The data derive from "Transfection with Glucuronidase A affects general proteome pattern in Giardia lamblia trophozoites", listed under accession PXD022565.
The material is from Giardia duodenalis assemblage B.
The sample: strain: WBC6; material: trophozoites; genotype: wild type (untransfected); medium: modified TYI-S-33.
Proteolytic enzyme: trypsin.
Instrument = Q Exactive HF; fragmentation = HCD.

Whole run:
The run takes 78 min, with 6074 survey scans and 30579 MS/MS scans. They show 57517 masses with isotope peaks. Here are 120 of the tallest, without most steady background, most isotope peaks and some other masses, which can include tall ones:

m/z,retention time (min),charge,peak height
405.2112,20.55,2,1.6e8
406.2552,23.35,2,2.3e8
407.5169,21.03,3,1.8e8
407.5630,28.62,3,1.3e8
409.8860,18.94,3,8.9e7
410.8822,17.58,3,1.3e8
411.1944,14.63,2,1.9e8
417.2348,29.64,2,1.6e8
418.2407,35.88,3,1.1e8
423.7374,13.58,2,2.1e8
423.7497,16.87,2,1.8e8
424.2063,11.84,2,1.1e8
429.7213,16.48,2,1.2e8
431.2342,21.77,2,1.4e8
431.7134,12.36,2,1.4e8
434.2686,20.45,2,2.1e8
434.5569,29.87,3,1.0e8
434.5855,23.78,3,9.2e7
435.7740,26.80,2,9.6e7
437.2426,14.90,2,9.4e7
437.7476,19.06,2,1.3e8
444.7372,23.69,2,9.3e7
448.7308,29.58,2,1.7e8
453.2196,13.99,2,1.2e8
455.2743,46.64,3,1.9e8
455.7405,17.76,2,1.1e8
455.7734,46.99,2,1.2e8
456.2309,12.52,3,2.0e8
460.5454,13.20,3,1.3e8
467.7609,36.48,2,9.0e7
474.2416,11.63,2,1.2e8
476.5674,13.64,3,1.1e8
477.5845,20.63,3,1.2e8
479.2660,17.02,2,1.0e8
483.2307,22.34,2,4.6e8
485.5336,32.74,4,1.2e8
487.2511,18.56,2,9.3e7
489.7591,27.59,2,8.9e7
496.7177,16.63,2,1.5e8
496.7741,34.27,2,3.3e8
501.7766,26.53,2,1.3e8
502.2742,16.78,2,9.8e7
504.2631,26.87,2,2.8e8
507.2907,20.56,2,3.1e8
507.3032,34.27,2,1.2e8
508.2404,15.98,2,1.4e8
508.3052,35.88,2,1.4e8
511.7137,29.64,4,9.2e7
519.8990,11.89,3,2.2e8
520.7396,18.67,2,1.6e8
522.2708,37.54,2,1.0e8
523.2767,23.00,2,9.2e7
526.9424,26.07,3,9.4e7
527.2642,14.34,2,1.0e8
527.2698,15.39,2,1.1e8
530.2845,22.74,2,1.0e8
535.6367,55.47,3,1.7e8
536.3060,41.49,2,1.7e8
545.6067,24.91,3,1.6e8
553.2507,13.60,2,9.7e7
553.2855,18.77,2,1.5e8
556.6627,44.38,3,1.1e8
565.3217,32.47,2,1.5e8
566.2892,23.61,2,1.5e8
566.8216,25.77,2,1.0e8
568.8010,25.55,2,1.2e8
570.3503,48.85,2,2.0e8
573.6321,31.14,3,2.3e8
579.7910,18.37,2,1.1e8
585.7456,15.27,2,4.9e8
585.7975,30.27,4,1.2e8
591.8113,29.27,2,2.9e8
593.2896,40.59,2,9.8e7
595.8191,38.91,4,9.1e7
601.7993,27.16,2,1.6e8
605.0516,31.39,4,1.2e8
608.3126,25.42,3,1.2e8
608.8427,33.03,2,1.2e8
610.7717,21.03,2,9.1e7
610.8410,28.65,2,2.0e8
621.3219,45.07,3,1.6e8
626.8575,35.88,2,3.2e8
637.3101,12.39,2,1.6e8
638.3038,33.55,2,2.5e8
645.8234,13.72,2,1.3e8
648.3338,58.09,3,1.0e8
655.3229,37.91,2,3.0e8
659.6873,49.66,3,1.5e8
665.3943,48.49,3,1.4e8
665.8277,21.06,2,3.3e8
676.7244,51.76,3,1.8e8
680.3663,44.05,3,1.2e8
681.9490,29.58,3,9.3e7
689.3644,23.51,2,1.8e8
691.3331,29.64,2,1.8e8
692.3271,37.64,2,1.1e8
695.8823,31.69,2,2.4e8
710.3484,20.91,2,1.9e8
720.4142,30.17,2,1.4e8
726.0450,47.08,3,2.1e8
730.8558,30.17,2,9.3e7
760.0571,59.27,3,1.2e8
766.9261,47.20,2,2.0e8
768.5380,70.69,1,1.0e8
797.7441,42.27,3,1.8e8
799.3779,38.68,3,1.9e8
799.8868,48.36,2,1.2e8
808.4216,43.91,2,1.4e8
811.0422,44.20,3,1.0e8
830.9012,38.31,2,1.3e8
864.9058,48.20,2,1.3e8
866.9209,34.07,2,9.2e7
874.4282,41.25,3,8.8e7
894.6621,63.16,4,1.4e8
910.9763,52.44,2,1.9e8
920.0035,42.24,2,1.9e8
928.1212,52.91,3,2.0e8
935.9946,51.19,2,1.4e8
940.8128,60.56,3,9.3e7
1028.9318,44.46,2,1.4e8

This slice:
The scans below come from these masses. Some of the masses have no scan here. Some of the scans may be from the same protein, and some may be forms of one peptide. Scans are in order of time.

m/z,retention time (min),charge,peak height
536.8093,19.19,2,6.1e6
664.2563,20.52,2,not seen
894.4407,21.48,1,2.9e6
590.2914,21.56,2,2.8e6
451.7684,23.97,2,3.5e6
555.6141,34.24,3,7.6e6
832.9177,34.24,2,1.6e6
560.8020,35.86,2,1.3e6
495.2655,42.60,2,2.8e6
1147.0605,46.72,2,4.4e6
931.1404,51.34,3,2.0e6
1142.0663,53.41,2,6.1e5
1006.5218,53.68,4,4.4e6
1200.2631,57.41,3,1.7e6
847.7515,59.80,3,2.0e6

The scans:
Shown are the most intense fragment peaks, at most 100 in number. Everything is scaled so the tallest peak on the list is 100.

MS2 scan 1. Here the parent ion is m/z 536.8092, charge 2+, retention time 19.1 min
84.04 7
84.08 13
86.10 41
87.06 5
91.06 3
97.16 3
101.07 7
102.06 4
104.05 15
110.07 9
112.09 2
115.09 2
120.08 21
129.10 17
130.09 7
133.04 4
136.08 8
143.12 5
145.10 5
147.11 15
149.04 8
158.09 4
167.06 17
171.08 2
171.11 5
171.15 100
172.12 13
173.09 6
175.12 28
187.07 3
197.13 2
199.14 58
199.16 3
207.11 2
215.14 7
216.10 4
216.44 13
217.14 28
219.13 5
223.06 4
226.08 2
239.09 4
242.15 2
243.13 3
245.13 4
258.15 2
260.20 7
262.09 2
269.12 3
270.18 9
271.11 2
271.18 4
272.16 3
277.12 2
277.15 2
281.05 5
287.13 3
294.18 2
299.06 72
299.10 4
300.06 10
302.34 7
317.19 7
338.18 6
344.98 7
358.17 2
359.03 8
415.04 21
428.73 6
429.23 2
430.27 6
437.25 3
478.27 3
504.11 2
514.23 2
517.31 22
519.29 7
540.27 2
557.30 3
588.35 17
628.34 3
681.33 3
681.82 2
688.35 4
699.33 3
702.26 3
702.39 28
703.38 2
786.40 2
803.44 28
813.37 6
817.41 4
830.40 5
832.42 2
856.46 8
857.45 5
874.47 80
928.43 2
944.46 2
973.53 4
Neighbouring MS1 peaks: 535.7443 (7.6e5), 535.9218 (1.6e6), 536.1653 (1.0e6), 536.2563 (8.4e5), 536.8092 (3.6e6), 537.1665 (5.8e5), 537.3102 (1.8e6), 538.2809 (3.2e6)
Annotated peaks: 86.10 [imm(L/I)], 87.06 [imm(N)], 112.09 [imm(R-NH3)], 143.12 [internal VA-CO], 145.10 [internal AT-CO], 158.09 [y1-NH3], 171.11 [internal VA], 171.15 [a2], 173.09 [internal AT], 175.12 [y1], 199.14 [b2], 216.10 [internal TN], 269.12 [internal ATN-H2O], 270.18 [b3], 272.16 [internal VAT], 287.13 [internal ATN], 317.19 [y3], 358.17 [internal ATNA], 428.73 [y9-H2O++], 429.23 [y9-NH3++], 430.27 [y4], 478.27 [y10-H2O++], 517.31 [y5], 588.35 [y6], 702.39 [y7], 786.40 [y8-NH3], 803.44 [y8], 856.46 [y9-H2O], 857.45 [y9-NH3], 874.47 [y9], 973.53 [y10]
Plausible peptides:
1. VVATNASLAAR (99%)
Protein: Nucleolar protein NOP5 (QR46_3367, A0A132NSF7)

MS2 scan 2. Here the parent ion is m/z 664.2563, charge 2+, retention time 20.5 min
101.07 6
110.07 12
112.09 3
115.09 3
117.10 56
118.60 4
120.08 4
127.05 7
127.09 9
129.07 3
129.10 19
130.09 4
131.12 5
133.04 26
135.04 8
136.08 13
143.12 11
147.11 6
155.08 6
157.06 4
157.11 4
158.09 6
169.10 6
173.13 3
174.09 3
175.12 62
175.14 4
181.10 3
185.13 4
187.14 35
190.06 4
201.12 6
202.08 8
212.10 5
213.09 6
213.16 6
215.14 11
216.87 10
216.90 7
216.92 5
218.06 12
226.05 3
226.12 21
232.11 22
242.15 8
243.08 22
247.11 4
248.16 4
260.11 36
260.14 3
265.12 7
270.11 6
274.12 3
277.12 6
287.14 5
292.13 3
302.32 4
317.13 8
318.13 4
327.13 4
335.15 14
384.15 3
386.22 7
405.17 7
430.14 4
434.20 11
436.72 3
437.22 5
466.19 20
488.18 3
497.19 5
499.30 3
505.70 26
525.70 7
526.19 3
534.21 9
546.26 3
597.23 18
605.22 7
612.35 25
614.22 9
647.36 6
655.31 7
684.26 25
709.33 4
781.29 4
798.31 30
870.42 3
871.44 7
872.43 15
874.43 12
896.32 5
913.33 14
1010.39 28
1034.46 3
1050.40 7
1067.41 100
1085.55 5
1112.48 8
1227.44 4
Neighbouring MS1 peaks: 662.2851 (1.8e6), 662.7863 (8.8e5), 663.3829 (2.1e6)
Annotated peaks: 112.09 [imm(R-NH3)], 127.09 [internal GP-CO], 133.04 [imm(C(cam))], 155.08 [internal GP], 157.11 [y1-H2O], 158.09 [y1-NH3], 174.09 [internal NS-CO], 175.12 [y1], 190.06 [internal C[+57.0215]G-CO], 202.08 [internal NS], 213.09 [internal PD], 218.06 [internal C[+57.0215]G], 232.11 [a2], 260.11 [b2], 270.11 [internal GPD], 317.13 [b3], 318.13 [y2-NH3], 327.13 [internal PDN], 335.15 [y2], 384.15 [internal GPDN], 430.14 [internal C[+57.0215]GPD], 466.19 [y3], 505.70 [y8++], 597.23 [y4], 605.22 [y10-H2O++], 614.22 [y10++], 684.26 [y5], 781.29 [y6-NH3], 798.31 [y6], 913.33 [y7], 1010.39 [y8], 1067.41 [y9], 1227.44 [y10]
Plausible peptides:
1. VC[+57.0215]GPDNSMMC[+57.0215]R via the M+1 peak (99%)

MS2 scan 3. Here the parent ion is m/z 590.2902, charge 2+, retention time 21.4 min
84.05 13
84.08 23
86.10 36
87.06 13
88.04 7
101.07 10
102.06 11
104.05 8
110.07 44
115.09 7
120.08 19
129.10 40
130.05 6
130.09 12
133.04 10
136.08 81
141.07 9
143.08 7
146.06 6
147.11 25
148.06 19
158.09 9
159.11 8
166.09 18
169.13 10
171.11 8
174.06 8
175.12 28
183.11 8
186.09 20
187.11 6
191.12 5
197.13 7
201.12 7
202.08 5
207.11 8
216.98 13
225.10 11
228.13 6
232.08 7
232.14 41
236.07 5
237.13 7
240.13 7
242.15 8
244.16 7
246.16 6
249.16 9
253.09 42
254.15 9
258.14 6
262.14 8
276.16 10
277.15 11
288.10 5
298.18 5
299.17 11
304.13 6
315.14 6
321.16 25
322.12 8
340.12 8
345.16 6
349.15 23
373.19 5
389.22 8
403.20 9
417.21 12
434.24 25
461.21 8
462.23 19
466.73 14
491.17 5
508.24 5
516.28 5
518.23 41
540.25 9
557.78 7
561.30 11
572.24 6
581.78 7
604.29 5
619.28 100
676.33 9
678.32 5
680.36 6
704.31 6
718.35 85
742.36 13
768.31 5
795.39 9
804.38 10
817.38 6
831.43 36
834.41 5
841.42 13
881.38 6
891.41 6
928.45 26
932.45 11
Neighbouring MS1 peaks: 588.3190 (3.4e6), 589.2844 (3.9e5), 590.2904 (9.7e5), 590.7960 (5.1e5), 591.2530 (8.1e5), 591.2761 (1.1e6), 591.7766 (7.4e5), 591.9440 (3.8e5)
Annotated peaks: 86.10 [imm(L/I)], 87.06 [a2], 88.04 [imm(D)], 136.08 [imm(Y)], 158.09 [a3], 175.12 [y1], 186.09 [b3], 232.14 [y2], 240.13 [internal VTG-H2O], 258.14 [internal VTG], 321.16 [a4], 349.15 [b4], 434.24 [a5], 461.21 [y5], 462.23 [b5], 518.23 [y6], 561.30 [b6], 581.78 [precursor-NH3++], 619.28 [y7], 718.35 [y8], 831.43 [y9]
Plausible peptides:
1. GGAYLVTGGGDGR (99%)
Protein: Cilia- and flagella-associated protein 52 (QR46_2393, A0A132NU91)
Likely also present: DHSVSYVSMR (2+, m/z 590.78): 253.09 [b2], 340.12 [b3], 742.36 [y6], 841.42 [y7], 928.45 [y8]

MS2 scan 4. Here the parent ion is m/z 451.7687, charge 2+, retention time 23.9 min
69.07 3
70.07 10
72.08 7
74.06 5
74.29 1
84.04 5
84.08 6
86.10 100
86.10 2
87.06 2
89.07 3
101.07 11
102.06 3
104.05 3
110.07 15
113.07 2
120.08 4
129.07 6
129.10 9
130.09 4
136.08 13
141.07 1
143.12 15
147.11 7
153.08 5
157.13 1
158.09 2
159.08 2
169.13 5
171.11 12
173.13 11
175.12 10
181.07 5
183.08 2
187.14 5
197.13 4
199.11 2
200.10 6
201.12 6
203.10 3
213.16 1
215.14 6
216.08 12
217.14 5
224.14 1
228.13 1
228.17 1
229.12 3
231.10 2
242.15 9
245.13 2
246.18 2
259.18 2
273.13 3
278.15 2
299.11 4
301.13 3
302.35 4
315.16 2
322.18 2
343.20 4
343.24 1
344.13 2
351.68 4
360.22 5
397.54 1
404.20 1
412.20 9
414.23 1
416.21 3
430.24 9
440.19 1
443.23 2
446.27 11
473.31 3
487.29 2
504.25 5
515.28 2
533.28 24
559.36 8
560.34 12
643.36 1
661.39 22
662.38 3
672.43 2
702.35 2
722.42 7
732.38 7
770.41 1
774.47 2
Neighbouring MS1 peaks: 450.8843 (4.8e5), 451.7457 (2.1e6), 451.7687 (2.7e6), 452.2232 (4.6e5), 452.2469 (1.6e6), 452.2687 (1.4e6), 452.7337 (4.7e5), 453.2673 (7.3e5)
Annotated peaks: 72.08 [imm(V)], 74.06 [imm(T)], 84.08 [imm(K-NH3)], 86.10 [imm(L/I)], 87.06 [imm(N)], 101.07 [a2], 129.07 [b2], 129.10 [y1-H2O], 130.09 [y1-NH3], 147.11 [y1], 224.14 [b3-H2O], 228.17 [y2-H2O], 242.15 [b3], 246.18 [y2], 315.16 [internal SIN], 343.20 [b4], 360.22 [y3], 414.23 [internal SINV], 416.21 [internal TSIN], 473.31 [y4], 560.34 [y5], 661.39 [y6], 774.47 [y7]
Plausible peptides:
1. GAITSINVK (99%)
Protein: Cilia- and flagella-associated protein 52 (QR46_2393, A0A132NU91)

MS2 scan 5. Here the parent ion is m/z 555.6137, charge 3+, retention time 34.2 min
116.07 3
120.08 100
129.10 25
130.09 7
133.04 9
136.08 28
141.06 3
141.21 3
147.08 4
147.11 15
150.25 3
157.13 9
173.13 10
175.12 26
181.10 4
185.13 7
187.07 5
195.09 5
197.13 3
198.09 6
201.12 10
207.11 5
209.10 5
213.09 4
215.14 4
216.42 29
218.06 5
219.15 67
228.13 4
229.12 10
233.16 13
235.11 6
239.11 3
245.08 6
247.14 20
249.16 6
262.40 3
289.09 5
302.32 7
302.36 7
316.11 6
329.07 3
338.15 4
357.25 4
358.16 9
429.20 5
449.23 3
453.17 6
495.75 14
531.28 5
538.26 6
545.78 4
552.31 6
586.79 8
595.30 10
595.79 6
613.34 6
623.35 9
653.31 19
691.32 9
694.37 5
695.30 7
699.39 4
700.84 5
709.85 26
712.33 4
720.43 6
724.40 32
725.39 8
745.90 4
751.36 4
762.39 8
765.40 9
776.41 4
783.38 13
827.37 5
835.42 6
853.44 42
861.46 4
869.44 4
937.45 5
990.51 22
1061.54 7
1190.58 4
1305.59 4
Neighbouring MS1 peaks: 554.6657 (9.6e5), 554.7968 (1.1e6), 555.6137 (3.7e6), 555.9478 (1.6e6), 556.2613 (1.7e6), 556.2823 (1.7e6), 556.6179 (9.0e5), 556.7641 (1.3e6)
Annotated peaks: 120.08 [imm(F)], 136.08 [imm(Y)], 175.12 [y1], 201.12 [internal LD-CO], 209.10 [internal AH], 219.15 [a2], 229.12 [internal LD], 245.08 [internal DE], 247.14 [b2], 316.11 [internal DEA], 338.15 [internal EAH], 358.16 [internal LDE], 429.20 [internal LDEA], 453.17 [internal DEAH], 495.75 [y8++], 531.28 [y9++], 552.31 [y4], 586.79 [y10-H2O++], 595.79 [y10++], 623.35 [y5], 653.31 [y11++], 700.84 [y12-H2O++], 709.85 [y12++], 724.40 [y6], 783.38 [y13++], 835.42 [y7-H2O], 853.44 [y7], 990.51 [y8], 1061.54 [y9], 1190.58 [y10], 1305.59 [y11]
Plausible peptides:
1. VFLDEAHETATYIR (99%)

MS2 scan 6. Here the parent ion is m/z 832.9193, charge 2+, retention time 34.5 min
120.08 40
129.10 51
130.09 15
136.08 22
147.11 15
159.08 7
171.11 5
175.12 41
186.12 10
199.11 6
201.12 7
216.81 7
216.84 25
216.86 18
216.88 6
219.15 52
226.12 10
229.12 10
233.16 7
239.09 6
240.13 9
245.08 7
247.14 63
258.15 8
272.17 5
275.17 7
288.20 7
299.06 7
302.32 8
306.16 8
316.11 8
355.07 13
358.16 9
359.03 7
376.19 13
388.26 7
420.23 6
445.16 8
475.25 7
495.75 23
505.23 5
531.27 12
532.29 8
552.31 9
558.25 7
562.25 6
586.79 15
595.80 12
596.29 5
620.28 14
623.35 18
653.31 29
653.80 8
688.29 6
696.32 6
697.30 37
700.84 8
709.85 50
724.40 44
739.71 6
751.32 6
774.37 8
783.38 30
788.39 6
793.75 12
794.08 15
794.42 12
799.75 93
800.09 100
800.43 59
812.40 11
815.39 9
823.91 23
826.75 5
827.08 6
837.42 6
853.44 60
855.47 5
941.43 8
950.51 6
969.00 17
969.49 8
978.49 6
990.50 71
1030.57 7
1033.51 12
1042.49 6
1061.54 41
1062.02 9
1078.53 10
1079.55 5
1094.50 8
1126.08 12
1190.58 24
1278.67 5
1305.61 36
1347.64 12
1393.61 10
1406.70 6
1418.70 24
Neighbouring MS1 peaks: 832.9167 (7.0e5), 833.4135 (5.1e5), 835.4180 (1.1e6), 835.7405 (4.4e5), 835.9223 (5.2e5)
The same neutral mass as scan 5, in a different charge state and at about the same time. Shared peaks include scan 5's y9, y9++, y10, y10++, y11, y11++, y12++ and y13++.
Annotated peaks: 120.08 [imm(F)], 136.08 [imm(Y)], 175.12 [y1], 201.12 [internal LD-CO], 219.15 [a2], 229.12 [internal LD], 245.08 [internal DE], 247.14 [b2], 288.20 [y2], 316.11 [internal DEA], 358.16 [internal LDE], 376.19 [internal FLD], 475.25 [b4], 495.75 [y8++], 505.23 [internal FLDE], 531.27 [y9++], 552.31 [y4], 586.79 [y10-H2O++], 595.80 [y10++], 623.35 [y5], 653.31 [y11++], 700.84 [y12-H2O++], 709.85 [y12++], 724.40 [y6], 774.37 [y13-H2O++], 783.38 [y13++], 812.40 [b7], 823.91 [precursor-H2O++], 853.44 [y7], 941.43 [b8], 990.50 [y8], 1042.49 [b9], 1061.54 [y9], 1190.58 [y10], 1305.61 [y11], 1418.70 [y12]
Plausible peptides:
1. VFLDEAHETATYIR (99%)

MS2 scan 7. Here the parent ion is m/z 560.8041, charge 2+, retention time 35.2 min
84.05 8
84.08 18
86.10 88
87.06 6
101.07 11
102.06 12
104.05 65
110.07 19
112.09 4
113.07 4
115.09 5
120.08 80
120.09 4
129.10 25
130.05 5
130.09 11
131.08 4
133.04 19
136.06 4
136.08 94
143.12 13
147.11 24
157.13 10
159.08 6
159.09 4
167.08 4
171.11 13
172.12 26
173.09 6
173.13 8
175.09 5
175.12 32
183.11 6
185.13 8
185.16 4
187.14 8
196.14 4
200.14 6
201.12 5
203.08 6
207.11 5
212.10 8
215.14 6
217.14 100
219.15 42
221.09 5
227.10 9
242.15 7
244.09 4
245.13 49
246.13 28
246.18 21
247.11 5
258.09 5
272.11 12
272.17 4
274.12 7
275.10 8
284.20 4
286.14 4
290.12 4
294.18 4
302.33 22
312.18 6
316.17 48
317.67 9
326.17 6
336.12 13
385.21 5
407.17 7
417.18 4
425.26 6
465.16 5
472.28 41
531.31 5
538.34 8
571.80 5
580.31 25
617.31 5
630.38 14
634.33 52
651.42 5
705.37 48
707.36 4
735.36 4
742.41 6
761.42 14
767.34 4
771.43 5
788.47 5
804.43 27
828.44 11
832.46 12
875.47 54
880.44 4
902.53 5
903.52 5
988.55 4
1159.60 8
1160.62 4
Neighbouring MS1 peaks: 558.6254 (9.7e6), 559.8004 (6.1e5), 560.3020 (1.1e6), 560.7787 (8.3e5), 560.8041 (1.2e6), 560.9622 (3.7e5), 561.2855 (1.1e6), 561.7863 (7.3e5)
Annotated peaks: 86.10 [imm(L/I)], 87.06 [imm(N)], 104.05 [imm(M)], 112.09 [imm(R-NH3)], 120.08 [imm(F)], 143.12 [internal AV-CO], 157.13 [internal LA-CO], 171.11 [internal AV], 175.12 [y1], 185.13 [internal LA], 212.10 [internal PN], 217.14 [a2], 242.15 [internal AVA], 245.13 [b2], 284.20 [internal LAV], 316.17 [b3], 317.67 [y5++], 617.31 [y5-NH3], 634.33 [y5], 705.37 [y6], 804.43 [y7], 875.47 [y8], 988.55 [y9]
Plausible peptides:
1. MLAVAPNFTR via the M+1 peak (99%)
Protein: Nucleolar protein NOP5 (QR46_3367, A0A132NSF7)

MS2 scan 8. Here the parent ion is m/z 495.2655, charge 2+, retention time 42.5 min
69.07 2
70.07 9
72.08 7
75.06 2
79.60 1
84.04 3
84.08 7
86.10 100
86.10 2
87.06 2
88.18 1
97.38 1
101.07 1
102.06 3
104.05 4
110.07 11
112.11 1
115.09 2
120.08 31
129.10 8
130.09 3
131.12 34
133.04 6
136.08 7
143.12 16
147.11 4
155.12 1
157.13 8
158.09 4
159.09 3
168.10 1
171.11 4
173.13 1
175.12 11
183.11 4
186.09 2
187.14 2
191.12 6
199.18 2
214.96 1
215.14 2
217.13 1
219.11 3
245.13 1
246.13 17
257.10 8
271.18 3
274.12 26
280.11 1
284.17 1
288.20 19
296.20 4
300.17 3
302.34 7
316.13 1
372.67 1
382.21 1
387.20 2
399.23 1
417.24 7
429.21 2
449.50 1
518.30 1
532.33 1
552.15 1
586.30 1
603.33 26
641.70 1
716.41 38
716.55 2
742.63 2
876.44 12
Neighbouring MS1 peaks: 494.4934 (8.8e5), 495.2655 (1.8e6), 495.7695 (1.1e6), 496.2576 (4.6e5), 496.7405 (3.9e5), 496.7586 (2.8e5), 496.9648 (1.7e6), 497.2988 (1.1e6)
Annotated peaks: 84.04 [imm(E-H2O)], 86.10 [imm(L/I)], 102.06 [imm(E)], 133.04 [imm(C(cam))], 158.09 [y1-NH3], 159.09 [imm(W)], 175.12 [y1], 246.13 [a2], 271.18 [y2-NH3], 274.12 [b2], 288.20 [y2], 300.17 [internal LW], 316.13 [internal WE], 387.20 [b3], 399.23 [y3-H2O], 417.24 [y3], 429.21 [internal LWE], 586.30 [y4-NH3], 603.33 [y4], 716.41 [y5], 876.44 [y6]
Plausible peptides:
1. LC[+57.0215]LWEIR (99%)
Protein: Cilia- and flagella-associated protein 52 (QR46_2393, A0A132NU91)

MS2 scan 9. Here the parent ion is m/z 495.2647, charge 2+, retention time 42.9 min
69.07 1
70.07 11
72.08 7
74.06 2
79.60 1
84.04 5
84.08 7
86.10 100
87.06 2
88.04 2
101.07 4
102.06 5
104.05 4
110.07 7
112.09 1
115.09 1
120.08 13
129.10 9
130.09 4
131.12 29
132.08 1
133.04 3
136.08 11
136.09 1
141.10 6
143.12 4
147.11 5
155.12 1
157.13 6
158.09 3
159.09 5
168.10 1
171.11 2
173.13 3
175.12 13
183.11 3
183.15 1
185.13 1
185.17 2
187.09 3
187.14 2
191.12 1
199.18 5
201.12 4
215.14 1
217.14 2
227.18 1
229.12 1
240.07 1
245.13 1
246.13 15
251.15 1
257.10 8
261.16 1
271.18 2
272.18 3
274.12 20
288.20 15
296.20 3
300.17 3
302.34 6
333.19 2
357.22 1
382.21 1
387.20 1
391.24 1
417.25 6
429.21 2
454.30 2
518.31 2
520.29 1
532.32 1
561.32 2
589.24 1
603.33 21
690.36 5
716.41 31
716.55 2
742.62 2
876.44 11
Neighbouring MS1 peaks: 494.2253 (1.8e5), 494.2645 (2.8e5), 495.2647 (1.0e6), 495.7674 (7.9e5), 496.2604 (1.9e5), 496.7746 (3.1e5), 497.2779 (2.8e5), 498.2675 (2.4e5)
The same precursor as scan 8 and at about the same time. The peaks in common include that scan's b2, b3, y1, y2, y3, y4, y5 and y6.
Annotated peaks: 84.04 [imm(E-H2O)], 86.10 [imm(L/I)], 102.06 [imm(E)], 112.09 [imm(R-NH3)], 133.04 [imm(C(cam))], 158.09 [y1-NH3], 159.09 [imm(W)], 175.12 [y1], 246.13 [a2], 271.18 [y2-NH3], 272.18 [internal LW-CO], 274.12 [b2], 288.20 [y2], 300.17 [internal LW], 387.20 [b3], 417.25 [y3], 429.21 [internal LWE], 603.33 [y4], 716.41 [y5], 876.44 [y6]
Plausible peptides:
1. LC[+57.0215]LWEIR (99%)
Protein: Cilia- and flagella-associated protein 52 (QR46_2393, A0A132NU91)

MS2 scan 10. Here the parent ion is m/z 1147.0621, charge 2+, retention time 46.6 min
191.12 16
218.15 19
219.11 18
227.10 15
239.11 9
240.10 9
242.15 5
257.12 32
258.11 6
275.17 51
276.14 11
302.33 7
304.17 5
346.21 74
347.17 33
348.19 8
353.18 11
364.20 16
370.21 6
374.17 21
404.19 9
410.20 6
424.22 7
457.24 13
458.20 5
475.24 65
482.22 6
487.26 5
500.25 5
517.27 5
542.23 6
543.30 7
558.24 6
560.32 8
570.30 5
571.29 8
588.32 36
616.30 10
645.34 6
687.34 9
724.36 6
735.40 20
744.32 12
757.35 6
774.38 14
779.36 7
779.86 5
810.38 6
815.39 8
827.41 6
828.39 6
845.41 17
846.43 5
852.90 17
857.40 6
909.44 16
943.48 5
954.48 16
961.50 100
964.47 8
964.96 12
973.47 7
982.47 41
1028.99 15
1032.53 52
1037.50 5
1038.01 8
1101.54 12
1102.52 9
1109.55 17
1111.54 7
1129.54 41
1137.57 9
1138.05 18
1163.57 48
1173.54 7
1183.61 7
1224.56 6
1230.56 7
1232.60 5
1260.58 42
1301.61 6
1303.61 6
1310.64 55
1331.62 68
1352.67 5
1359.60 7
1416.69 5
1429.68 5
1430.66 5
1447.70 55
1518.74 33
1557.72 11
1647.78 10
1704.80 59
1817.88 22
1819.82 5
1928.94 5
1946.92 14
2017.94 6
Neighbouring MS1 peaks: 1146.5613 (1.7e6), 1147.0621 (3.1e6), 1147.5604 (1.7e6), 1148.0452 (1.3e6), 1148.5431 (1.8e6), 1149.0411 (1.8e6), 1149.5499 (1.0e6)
Annotated peaks: no assignments
Plausible peptides: unknown

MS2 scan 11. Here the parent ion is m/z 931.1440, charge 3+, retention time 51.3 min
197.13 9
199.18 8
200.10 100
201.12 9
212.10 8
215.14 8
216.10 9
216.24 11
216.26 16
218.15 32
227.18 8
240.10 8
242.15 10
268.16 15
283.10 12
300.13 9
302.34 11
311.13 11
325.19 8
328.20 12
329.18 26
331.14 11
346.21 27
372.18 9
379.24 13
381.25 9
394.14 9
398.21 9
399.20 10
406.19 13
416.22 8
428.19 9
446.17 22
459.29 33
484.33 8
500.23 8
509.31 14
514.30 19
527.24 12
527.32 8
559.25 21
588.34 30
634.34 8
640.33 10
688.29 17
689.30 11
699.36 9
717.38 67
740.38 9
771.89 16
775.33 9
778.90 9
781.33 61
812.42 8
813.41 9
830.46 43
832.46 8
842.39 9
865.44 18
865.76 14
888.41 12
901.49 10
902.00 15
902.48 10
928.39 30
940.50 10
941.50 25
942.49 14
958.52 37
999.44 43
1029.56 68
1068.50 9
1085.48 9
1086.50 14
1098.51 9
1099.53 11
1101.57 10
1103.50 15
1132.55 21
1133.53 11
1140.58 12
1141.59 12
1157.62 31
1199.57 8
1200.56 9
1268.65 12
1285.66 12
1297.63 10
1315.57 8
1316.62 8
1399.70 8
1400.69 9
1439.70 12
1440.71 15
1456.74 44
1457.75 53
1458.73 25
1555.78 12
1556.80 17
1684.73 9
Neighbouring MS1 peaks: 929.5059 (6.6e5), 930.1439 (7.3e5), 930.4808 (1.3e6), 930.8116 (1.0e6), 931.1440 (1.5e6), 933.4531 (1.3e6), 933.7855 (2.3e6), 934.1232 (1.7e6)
Annotated peaks: 199.18 [a2], 227.18 [b2], 406.19 [y3], 509.31 [b5-H2O], 527.32 [b5], 781.33 [y6], 842.39 [y15++], 928.39 [y7], 999.44 [y8], 1098.51 [y9], 1132.55 [y21++], 1315.57 [y11]
Plausible peptides:
1. LLQTAPPAITTPLGTGC[+57.0215]VAFPYDC[+57.0215]AR via the M+1 peak (90%)
Protein: Cilia- and flagella-associated protein 52 (QR46_2393, A0A132NU91)

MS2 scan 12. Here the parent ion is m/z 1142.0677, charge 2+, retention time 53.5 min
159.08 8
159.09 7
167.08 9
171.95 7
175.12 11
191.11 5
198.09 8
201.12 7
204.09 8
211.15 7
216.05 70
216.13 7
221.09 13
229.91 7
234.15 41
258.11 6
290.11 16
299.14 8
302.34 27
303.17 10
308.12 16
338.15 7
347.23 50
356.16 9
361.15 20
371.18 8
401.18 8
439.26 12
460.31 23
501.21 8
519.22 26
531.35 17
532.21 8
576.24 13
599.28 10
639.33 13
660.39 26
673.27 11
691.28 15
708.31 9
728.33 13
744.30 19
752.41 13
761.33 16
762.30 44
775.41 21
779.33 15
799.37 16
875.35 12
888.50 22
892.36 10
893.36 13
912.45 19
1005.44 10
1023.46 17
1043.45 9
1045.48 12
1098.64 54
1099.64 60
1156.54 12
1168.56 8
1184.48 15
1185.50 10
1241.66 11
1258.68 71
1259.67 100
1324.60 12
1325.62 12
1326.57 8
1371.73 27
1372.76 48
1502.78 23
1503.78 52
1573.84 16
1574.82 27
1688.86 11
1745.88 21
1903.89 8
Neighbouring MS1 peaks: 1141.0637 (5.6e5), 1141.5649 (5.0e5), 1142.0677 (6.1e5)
Annotated peaks: 159.08 [internal SA], 201.12 [internal LS], 211.15 [internal PI], 216.13 [y2-H2O], 221.09 [b2], 234.15 [y2], 290.11 [b3-H2O], 308.12 [b3], 347.23 [y3], 361.15 [b4-H2O], 371.18 [internal IC[+57.0215]P], 439.26 [internal PILD], 460.31 [y4], 519.22 [b6-H2O], 531.35 [y5], 576.24 [b7-H2O], 639.33 [internal PILDEA], 660.39 [y6], 691.28 [b8-NH3], 708.31 [b8], 761.33 [b9-H2O], 762.30 [b9-NH3], 775.41 [y7], 779.33 [b9], 888.50 [y8], 892.36 [b10-H2O], 893.36 [b10-NH3], 1005.44 [b11-H2O], 1023.46 [b11], 1098.64 [y10], 1099.64 [y10 isotope], 1241.66 [y11-NH3], 1258.68 [y11], 1259.67 [y11 isotope], 1371.73 [y12], 1502.78 [y13], 1503.78 [y13 isotope], 1573.84 [y14]
Plausible peptides:
1. YGSAGTGNAMIC[+57.0215]PILDEAILSK via the M+2 peak (99%)

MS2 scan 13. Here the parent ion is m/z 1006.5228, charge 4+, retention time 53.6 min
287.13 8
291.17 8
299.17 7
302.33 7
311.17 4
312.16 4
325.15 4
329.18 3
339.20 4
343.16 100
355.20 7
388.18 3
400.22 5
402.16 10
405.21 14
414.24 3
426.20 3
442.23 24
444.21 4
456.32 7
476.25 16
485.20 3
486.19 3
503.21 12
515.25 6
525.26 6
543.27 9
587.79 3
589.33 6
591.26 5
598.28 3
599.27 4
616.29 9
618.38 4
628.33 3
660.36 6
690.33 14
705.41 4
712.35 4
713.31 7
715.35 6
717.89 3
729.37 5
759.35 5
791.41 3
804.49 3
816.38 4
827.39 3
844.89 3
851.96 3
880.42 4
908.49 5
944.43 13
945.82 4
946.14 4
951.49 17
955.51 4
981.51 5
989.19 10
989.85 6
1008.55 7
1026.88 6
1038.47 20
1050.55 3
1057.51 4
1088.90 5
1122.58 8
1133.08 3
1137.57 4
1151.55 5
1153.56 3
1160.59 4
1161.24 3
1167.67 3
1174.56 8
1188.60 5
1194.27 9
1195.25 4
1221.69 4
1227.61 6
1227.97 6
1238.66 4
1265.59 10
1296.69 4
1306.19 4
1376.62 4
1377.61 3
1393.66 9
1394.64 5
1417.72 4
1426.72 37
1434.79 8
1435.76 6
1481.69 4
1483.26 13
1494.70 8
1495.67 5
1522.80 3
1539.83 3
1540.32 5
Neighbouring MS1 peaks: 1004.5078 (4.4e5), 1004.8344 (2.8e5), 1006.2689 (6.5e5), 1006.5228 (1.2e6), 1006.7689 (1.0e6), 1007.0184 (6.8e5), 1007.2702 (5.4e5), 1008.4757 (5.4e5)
Annotated peaks: 287.13 [internal TNA], 291.17 [y3], 299.17 [internal NAI], 311.17 [internal QVT-H2O], 325.15 [b3-H2O], 329.18 [internal QVT], 343.16 [b3], 388.18 [y4-NH3], 400.22 [internal TNAI], 402.16 [internal DTNA], 405.21 [y4], 414.24 [a4], 442.23 [b4], 444.21 [internal QVTD], 476.25 [y5], 525.26 [b5-H2O], 543.27 [b5], 589.33 [y6], 660.36 [y7], 759.35 [b7], 791.41 [y8], 816.38 [y15++], 844.89 [y16++], 880.42 [y17++], 944.43 [b9], 951.49 [y27+++], 989.19 [y28+++], 1026.88 [y29+++], 1038.47 [y10], 1050.55 [y30+++], 1057.51 [b10], 1151.55 [y11], 1153.56 [b11-NH3], 1160.59 [y33+++], 1194.27 [y34+++], 1265.59 [y12], 1306.19 [b25-H2O++], 1376.62 [y13-NH3], 1393.66 [y13], 1417.72 [y27-H2O++], 1426.72 [y27++], 1483.26 [y28++], 1494.70 [y14], 1539.83 [y29++]
Plausible peptides:
1. DVQVTDTNAILPGNFVRPILVAGHTQNISC[+57.0215]MALANSGK via the M+1 peak (99%)
Protein: Cilia- and flagella-associated protein 52 (QR46_2393, A0A132NU91)

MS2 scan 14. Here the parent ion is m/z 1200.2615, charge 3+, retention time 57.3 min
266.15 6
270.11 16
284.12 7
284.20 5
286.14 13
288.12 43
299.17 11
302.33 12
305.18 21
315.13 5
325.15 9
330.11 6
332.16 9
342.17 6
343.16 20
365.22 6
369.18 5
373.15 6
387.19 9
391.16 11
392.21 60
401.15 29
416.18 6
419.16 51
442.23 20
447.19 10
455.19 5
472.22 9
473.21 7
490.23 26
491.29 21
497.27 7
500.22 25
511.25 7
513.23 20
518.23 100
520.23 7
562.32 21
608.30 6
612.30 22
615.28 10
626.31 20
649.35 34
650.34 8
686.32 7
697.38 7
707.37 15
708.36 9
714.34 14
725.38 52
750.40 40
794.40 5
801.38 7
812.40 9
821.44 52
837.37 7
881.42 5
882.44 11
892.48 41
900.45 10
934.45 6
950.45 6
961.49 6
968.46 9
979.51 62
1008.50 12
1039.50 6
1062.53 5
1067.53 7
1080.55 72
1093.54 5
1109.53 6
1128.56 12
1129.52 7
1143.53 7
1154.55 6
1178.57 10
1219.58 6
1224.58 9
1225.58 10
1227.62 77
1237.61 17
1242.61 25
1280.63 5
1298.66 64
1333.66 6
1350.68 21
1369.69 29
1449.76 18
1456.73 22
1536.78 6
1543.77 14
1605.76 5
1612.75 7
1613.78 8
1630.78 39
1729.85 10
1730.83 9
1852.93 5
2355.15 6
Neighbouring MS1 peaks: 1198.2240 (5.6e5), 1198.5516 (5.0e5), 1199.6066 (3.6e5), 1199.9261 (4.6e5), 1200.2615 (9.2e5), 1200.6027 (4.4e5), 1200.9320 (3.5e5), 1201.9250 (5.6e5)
Annotated peaks: 270.11 [b3-H2O], 284.12 [internal PAD], 288.12 [b3], 305.18 [y3], 332.16 [internal TMV], 343.16 [internal NDL], 391.16 [a4], 392.21 [y4], 401.15 [b4-H2O], 416.18 [internal SVND], 419.16 [b4], 442.23 [internal VNDL], 447.19 [internal DTMV], 490.23 [a5], 491.29 [y5], 497.27 [internal PVSVN], 500.22 [b5-H2O], 513.23 [internal PADTQ], 518.23 [b5], 562.32 [y6], 612.30 [internal PVSVND], 615.28 [b6], 626.31 [internal PADTQL], 649.35 [y7], 714.34 [b7], 750.40 [y8], 801.38 [b8], 821.44 [y9], 882.44 [b9-H2O], 892.48 [y10], 900.45 [b9], 961.49 [y11-H2O], 979.51 [y11], 1062.53 [y12-H2O], 1080.55 [y12], 1129.52 [b11], 1224.58 [b12-H2O], 1225.58 [b12-NH3], 1227.62 [y13], 1242.61 [b12], 1280.63 [y14-H2O], 1298.66 [y14], 1369.69 [y15], 1456.73 [y16], 1543.77 [y17], 1613.78 [y18-NH3], 1630.78 [y18], 1729.85 [y19], 2355.15 [y25]
Plausible peptides:
1. ADTMVPVSVNDLPADTQLVSSSAAFTSAATSAVSSAK via the M+2 peak (98%)
Protein: Cilia- and flagella-associated protein 52 (QR46_2393, A0A132NU91)

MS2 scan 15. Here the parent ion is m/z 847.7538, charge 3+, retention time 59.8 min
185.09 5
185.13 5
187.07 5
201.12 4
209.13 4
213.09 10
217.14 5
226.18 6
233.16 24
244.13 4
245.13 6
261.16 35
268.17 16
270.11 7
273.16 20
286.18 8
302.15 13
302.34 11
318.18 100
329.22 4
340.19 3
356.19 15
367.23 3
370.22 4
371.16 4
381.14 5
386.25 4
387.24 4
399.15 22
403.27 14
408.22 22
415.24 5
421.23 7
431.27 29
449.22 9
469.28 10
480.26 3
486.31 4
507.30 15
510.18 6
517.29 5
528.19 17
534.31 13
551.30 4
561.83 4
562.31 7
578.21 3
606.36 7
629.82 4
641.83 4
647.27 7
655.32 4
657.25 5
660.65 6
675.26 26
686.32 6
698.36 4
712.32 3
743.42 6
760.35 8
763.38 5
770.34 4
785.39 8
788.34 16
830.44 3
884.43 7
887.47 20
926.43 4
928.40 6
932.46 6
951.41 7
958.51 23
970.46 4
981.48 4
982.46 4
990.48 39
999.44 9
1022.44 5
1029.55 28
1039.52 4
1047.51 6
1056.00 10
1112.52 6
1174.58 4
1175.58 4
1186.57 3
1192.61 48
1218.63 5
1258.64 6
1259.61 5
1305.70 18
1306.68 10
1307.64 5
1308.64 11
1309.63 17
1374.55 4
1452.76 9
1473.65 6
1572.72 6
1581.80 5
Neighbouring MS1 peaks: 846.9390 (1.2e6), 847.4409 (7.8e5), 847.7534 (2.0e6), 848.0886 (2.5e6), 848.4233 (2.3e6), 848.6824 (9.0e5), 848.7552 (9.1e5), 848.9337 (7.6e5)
Annotated peaks: 185.09 [internal PD-CO], 187.07 [internal GE], 213.09 [internal PD], 217.14 [internal LM-CO], 244.13 [y2-NH3], 245.13 [internal LM], 261.16 [y2], 270.11 [internal PDG], 318.18 [b3], 399.15 [internal PDGE], 403.27 [a4], 408.22 [y3], 431.27 [b4], 507.30 [y4], 528.19 [internal PDGEE], 534.31 [a5], 562.31 [b5], 606.36 [y5], 675.26 [internal PDGEEF], 743.42 [y6], 830.44 [y7], 884.43 [y16++], 887.47 [y8], 958.51 [y9], 981.48 [y18-H2O++], 990.48 [y18++], 1029.55 [y10], 1056.00 [y19++], 1174.58 [y11-H2O], 1175.58 [y11-NH3], 1192.61 [y11], 1305.70 [y12], 1452.76 [y13], 1581.80 [y14]
Plausible peptides:
1. GLFLMPDGEEFIYAAGSHVVFNK (99%)
Protein: Cilia- and flagella-associated protein 52 (QR46_2393, A0A132NU91)

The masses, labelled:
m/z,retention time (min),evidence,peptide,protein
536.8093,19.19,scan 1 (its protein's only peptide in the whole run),VVATNASLAAR,Nucleolar protein NOP5 (A0A132NSF7) (rests on one peptide)
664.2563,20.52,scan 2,VC[+57.0215]GPDNSMMC[+57.0215]R via the M+1 peak,-
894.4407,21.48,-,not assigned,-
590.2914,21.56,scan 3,GGAYLVTGGGDGR,Cilia- and flagella-associated protein 52 (A0A132NU91)
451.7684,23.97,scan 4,GAITSINVK,Cilia- and flagella-associated protein 52 (A0A132NU91)
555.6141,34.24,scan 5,VFLDEAHETATYIR,-
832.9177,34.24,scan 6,VFLDEAHETATYIR,-
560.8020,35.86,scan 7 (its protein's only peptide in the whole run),MLAVAPNFTR via the M+1 peak,Nucleolar protein NOP5 (A0A132NSF7) (rests on one peptide)
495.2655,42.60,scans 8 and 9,LC[+57.0215]LWEIR,Cilia- and flagella-associated protein 52 (A0A132NU91)
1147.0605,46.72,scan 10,not assigned,-
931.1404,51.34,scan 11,LLQTAPPAITTPLGTGC[+57.0215]VAFPYDC[+57.0215]AR via the M+1 peak,Cilia- and flagella-associated protein 52 (A0A132NU91)
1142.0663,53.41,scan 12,YGSAGTGNAMIC[+57.0215]PILDEAILSK via the M+2 peak,-
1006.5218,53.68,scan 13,DVQVTDTNAILPGNFVRPILVAGHTQNISC[+57.0215]MALANSGK via the M+1 peak,Cilia- and flagella-associated protein 52 (A0A132NU91)
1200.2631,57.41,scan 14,ADTMVPVSVNDLPADTQLVSSSAAFTSAATSAVSSAK via the M+2 peak,Cilia- and flagella-associated protein 52 (A0A132NU91)
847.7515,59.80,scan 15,GLFLMPDGEEFIYAAGSHVVFNK,Cilia- and flagella-associated protein 52 (A0A132NU91)

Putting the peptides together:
- Scans 1 and 7: 2 peptides of Nucleolar protein NOP5 (QR46_3367, A0A132NSF7). These scans cover residues 295-304 and 378-388 of its 600 residues.
- Scans 3, 4, 8, 9, 11, 13, 14 and 15: 7 peptides of Cilia- and flagella-associated protein 52 (QR46_2393, A0A132NU91). These scans cover residues 45-67, 144-181, 379-415, 479-504, 586-605 and 620-628 of its 770 residues.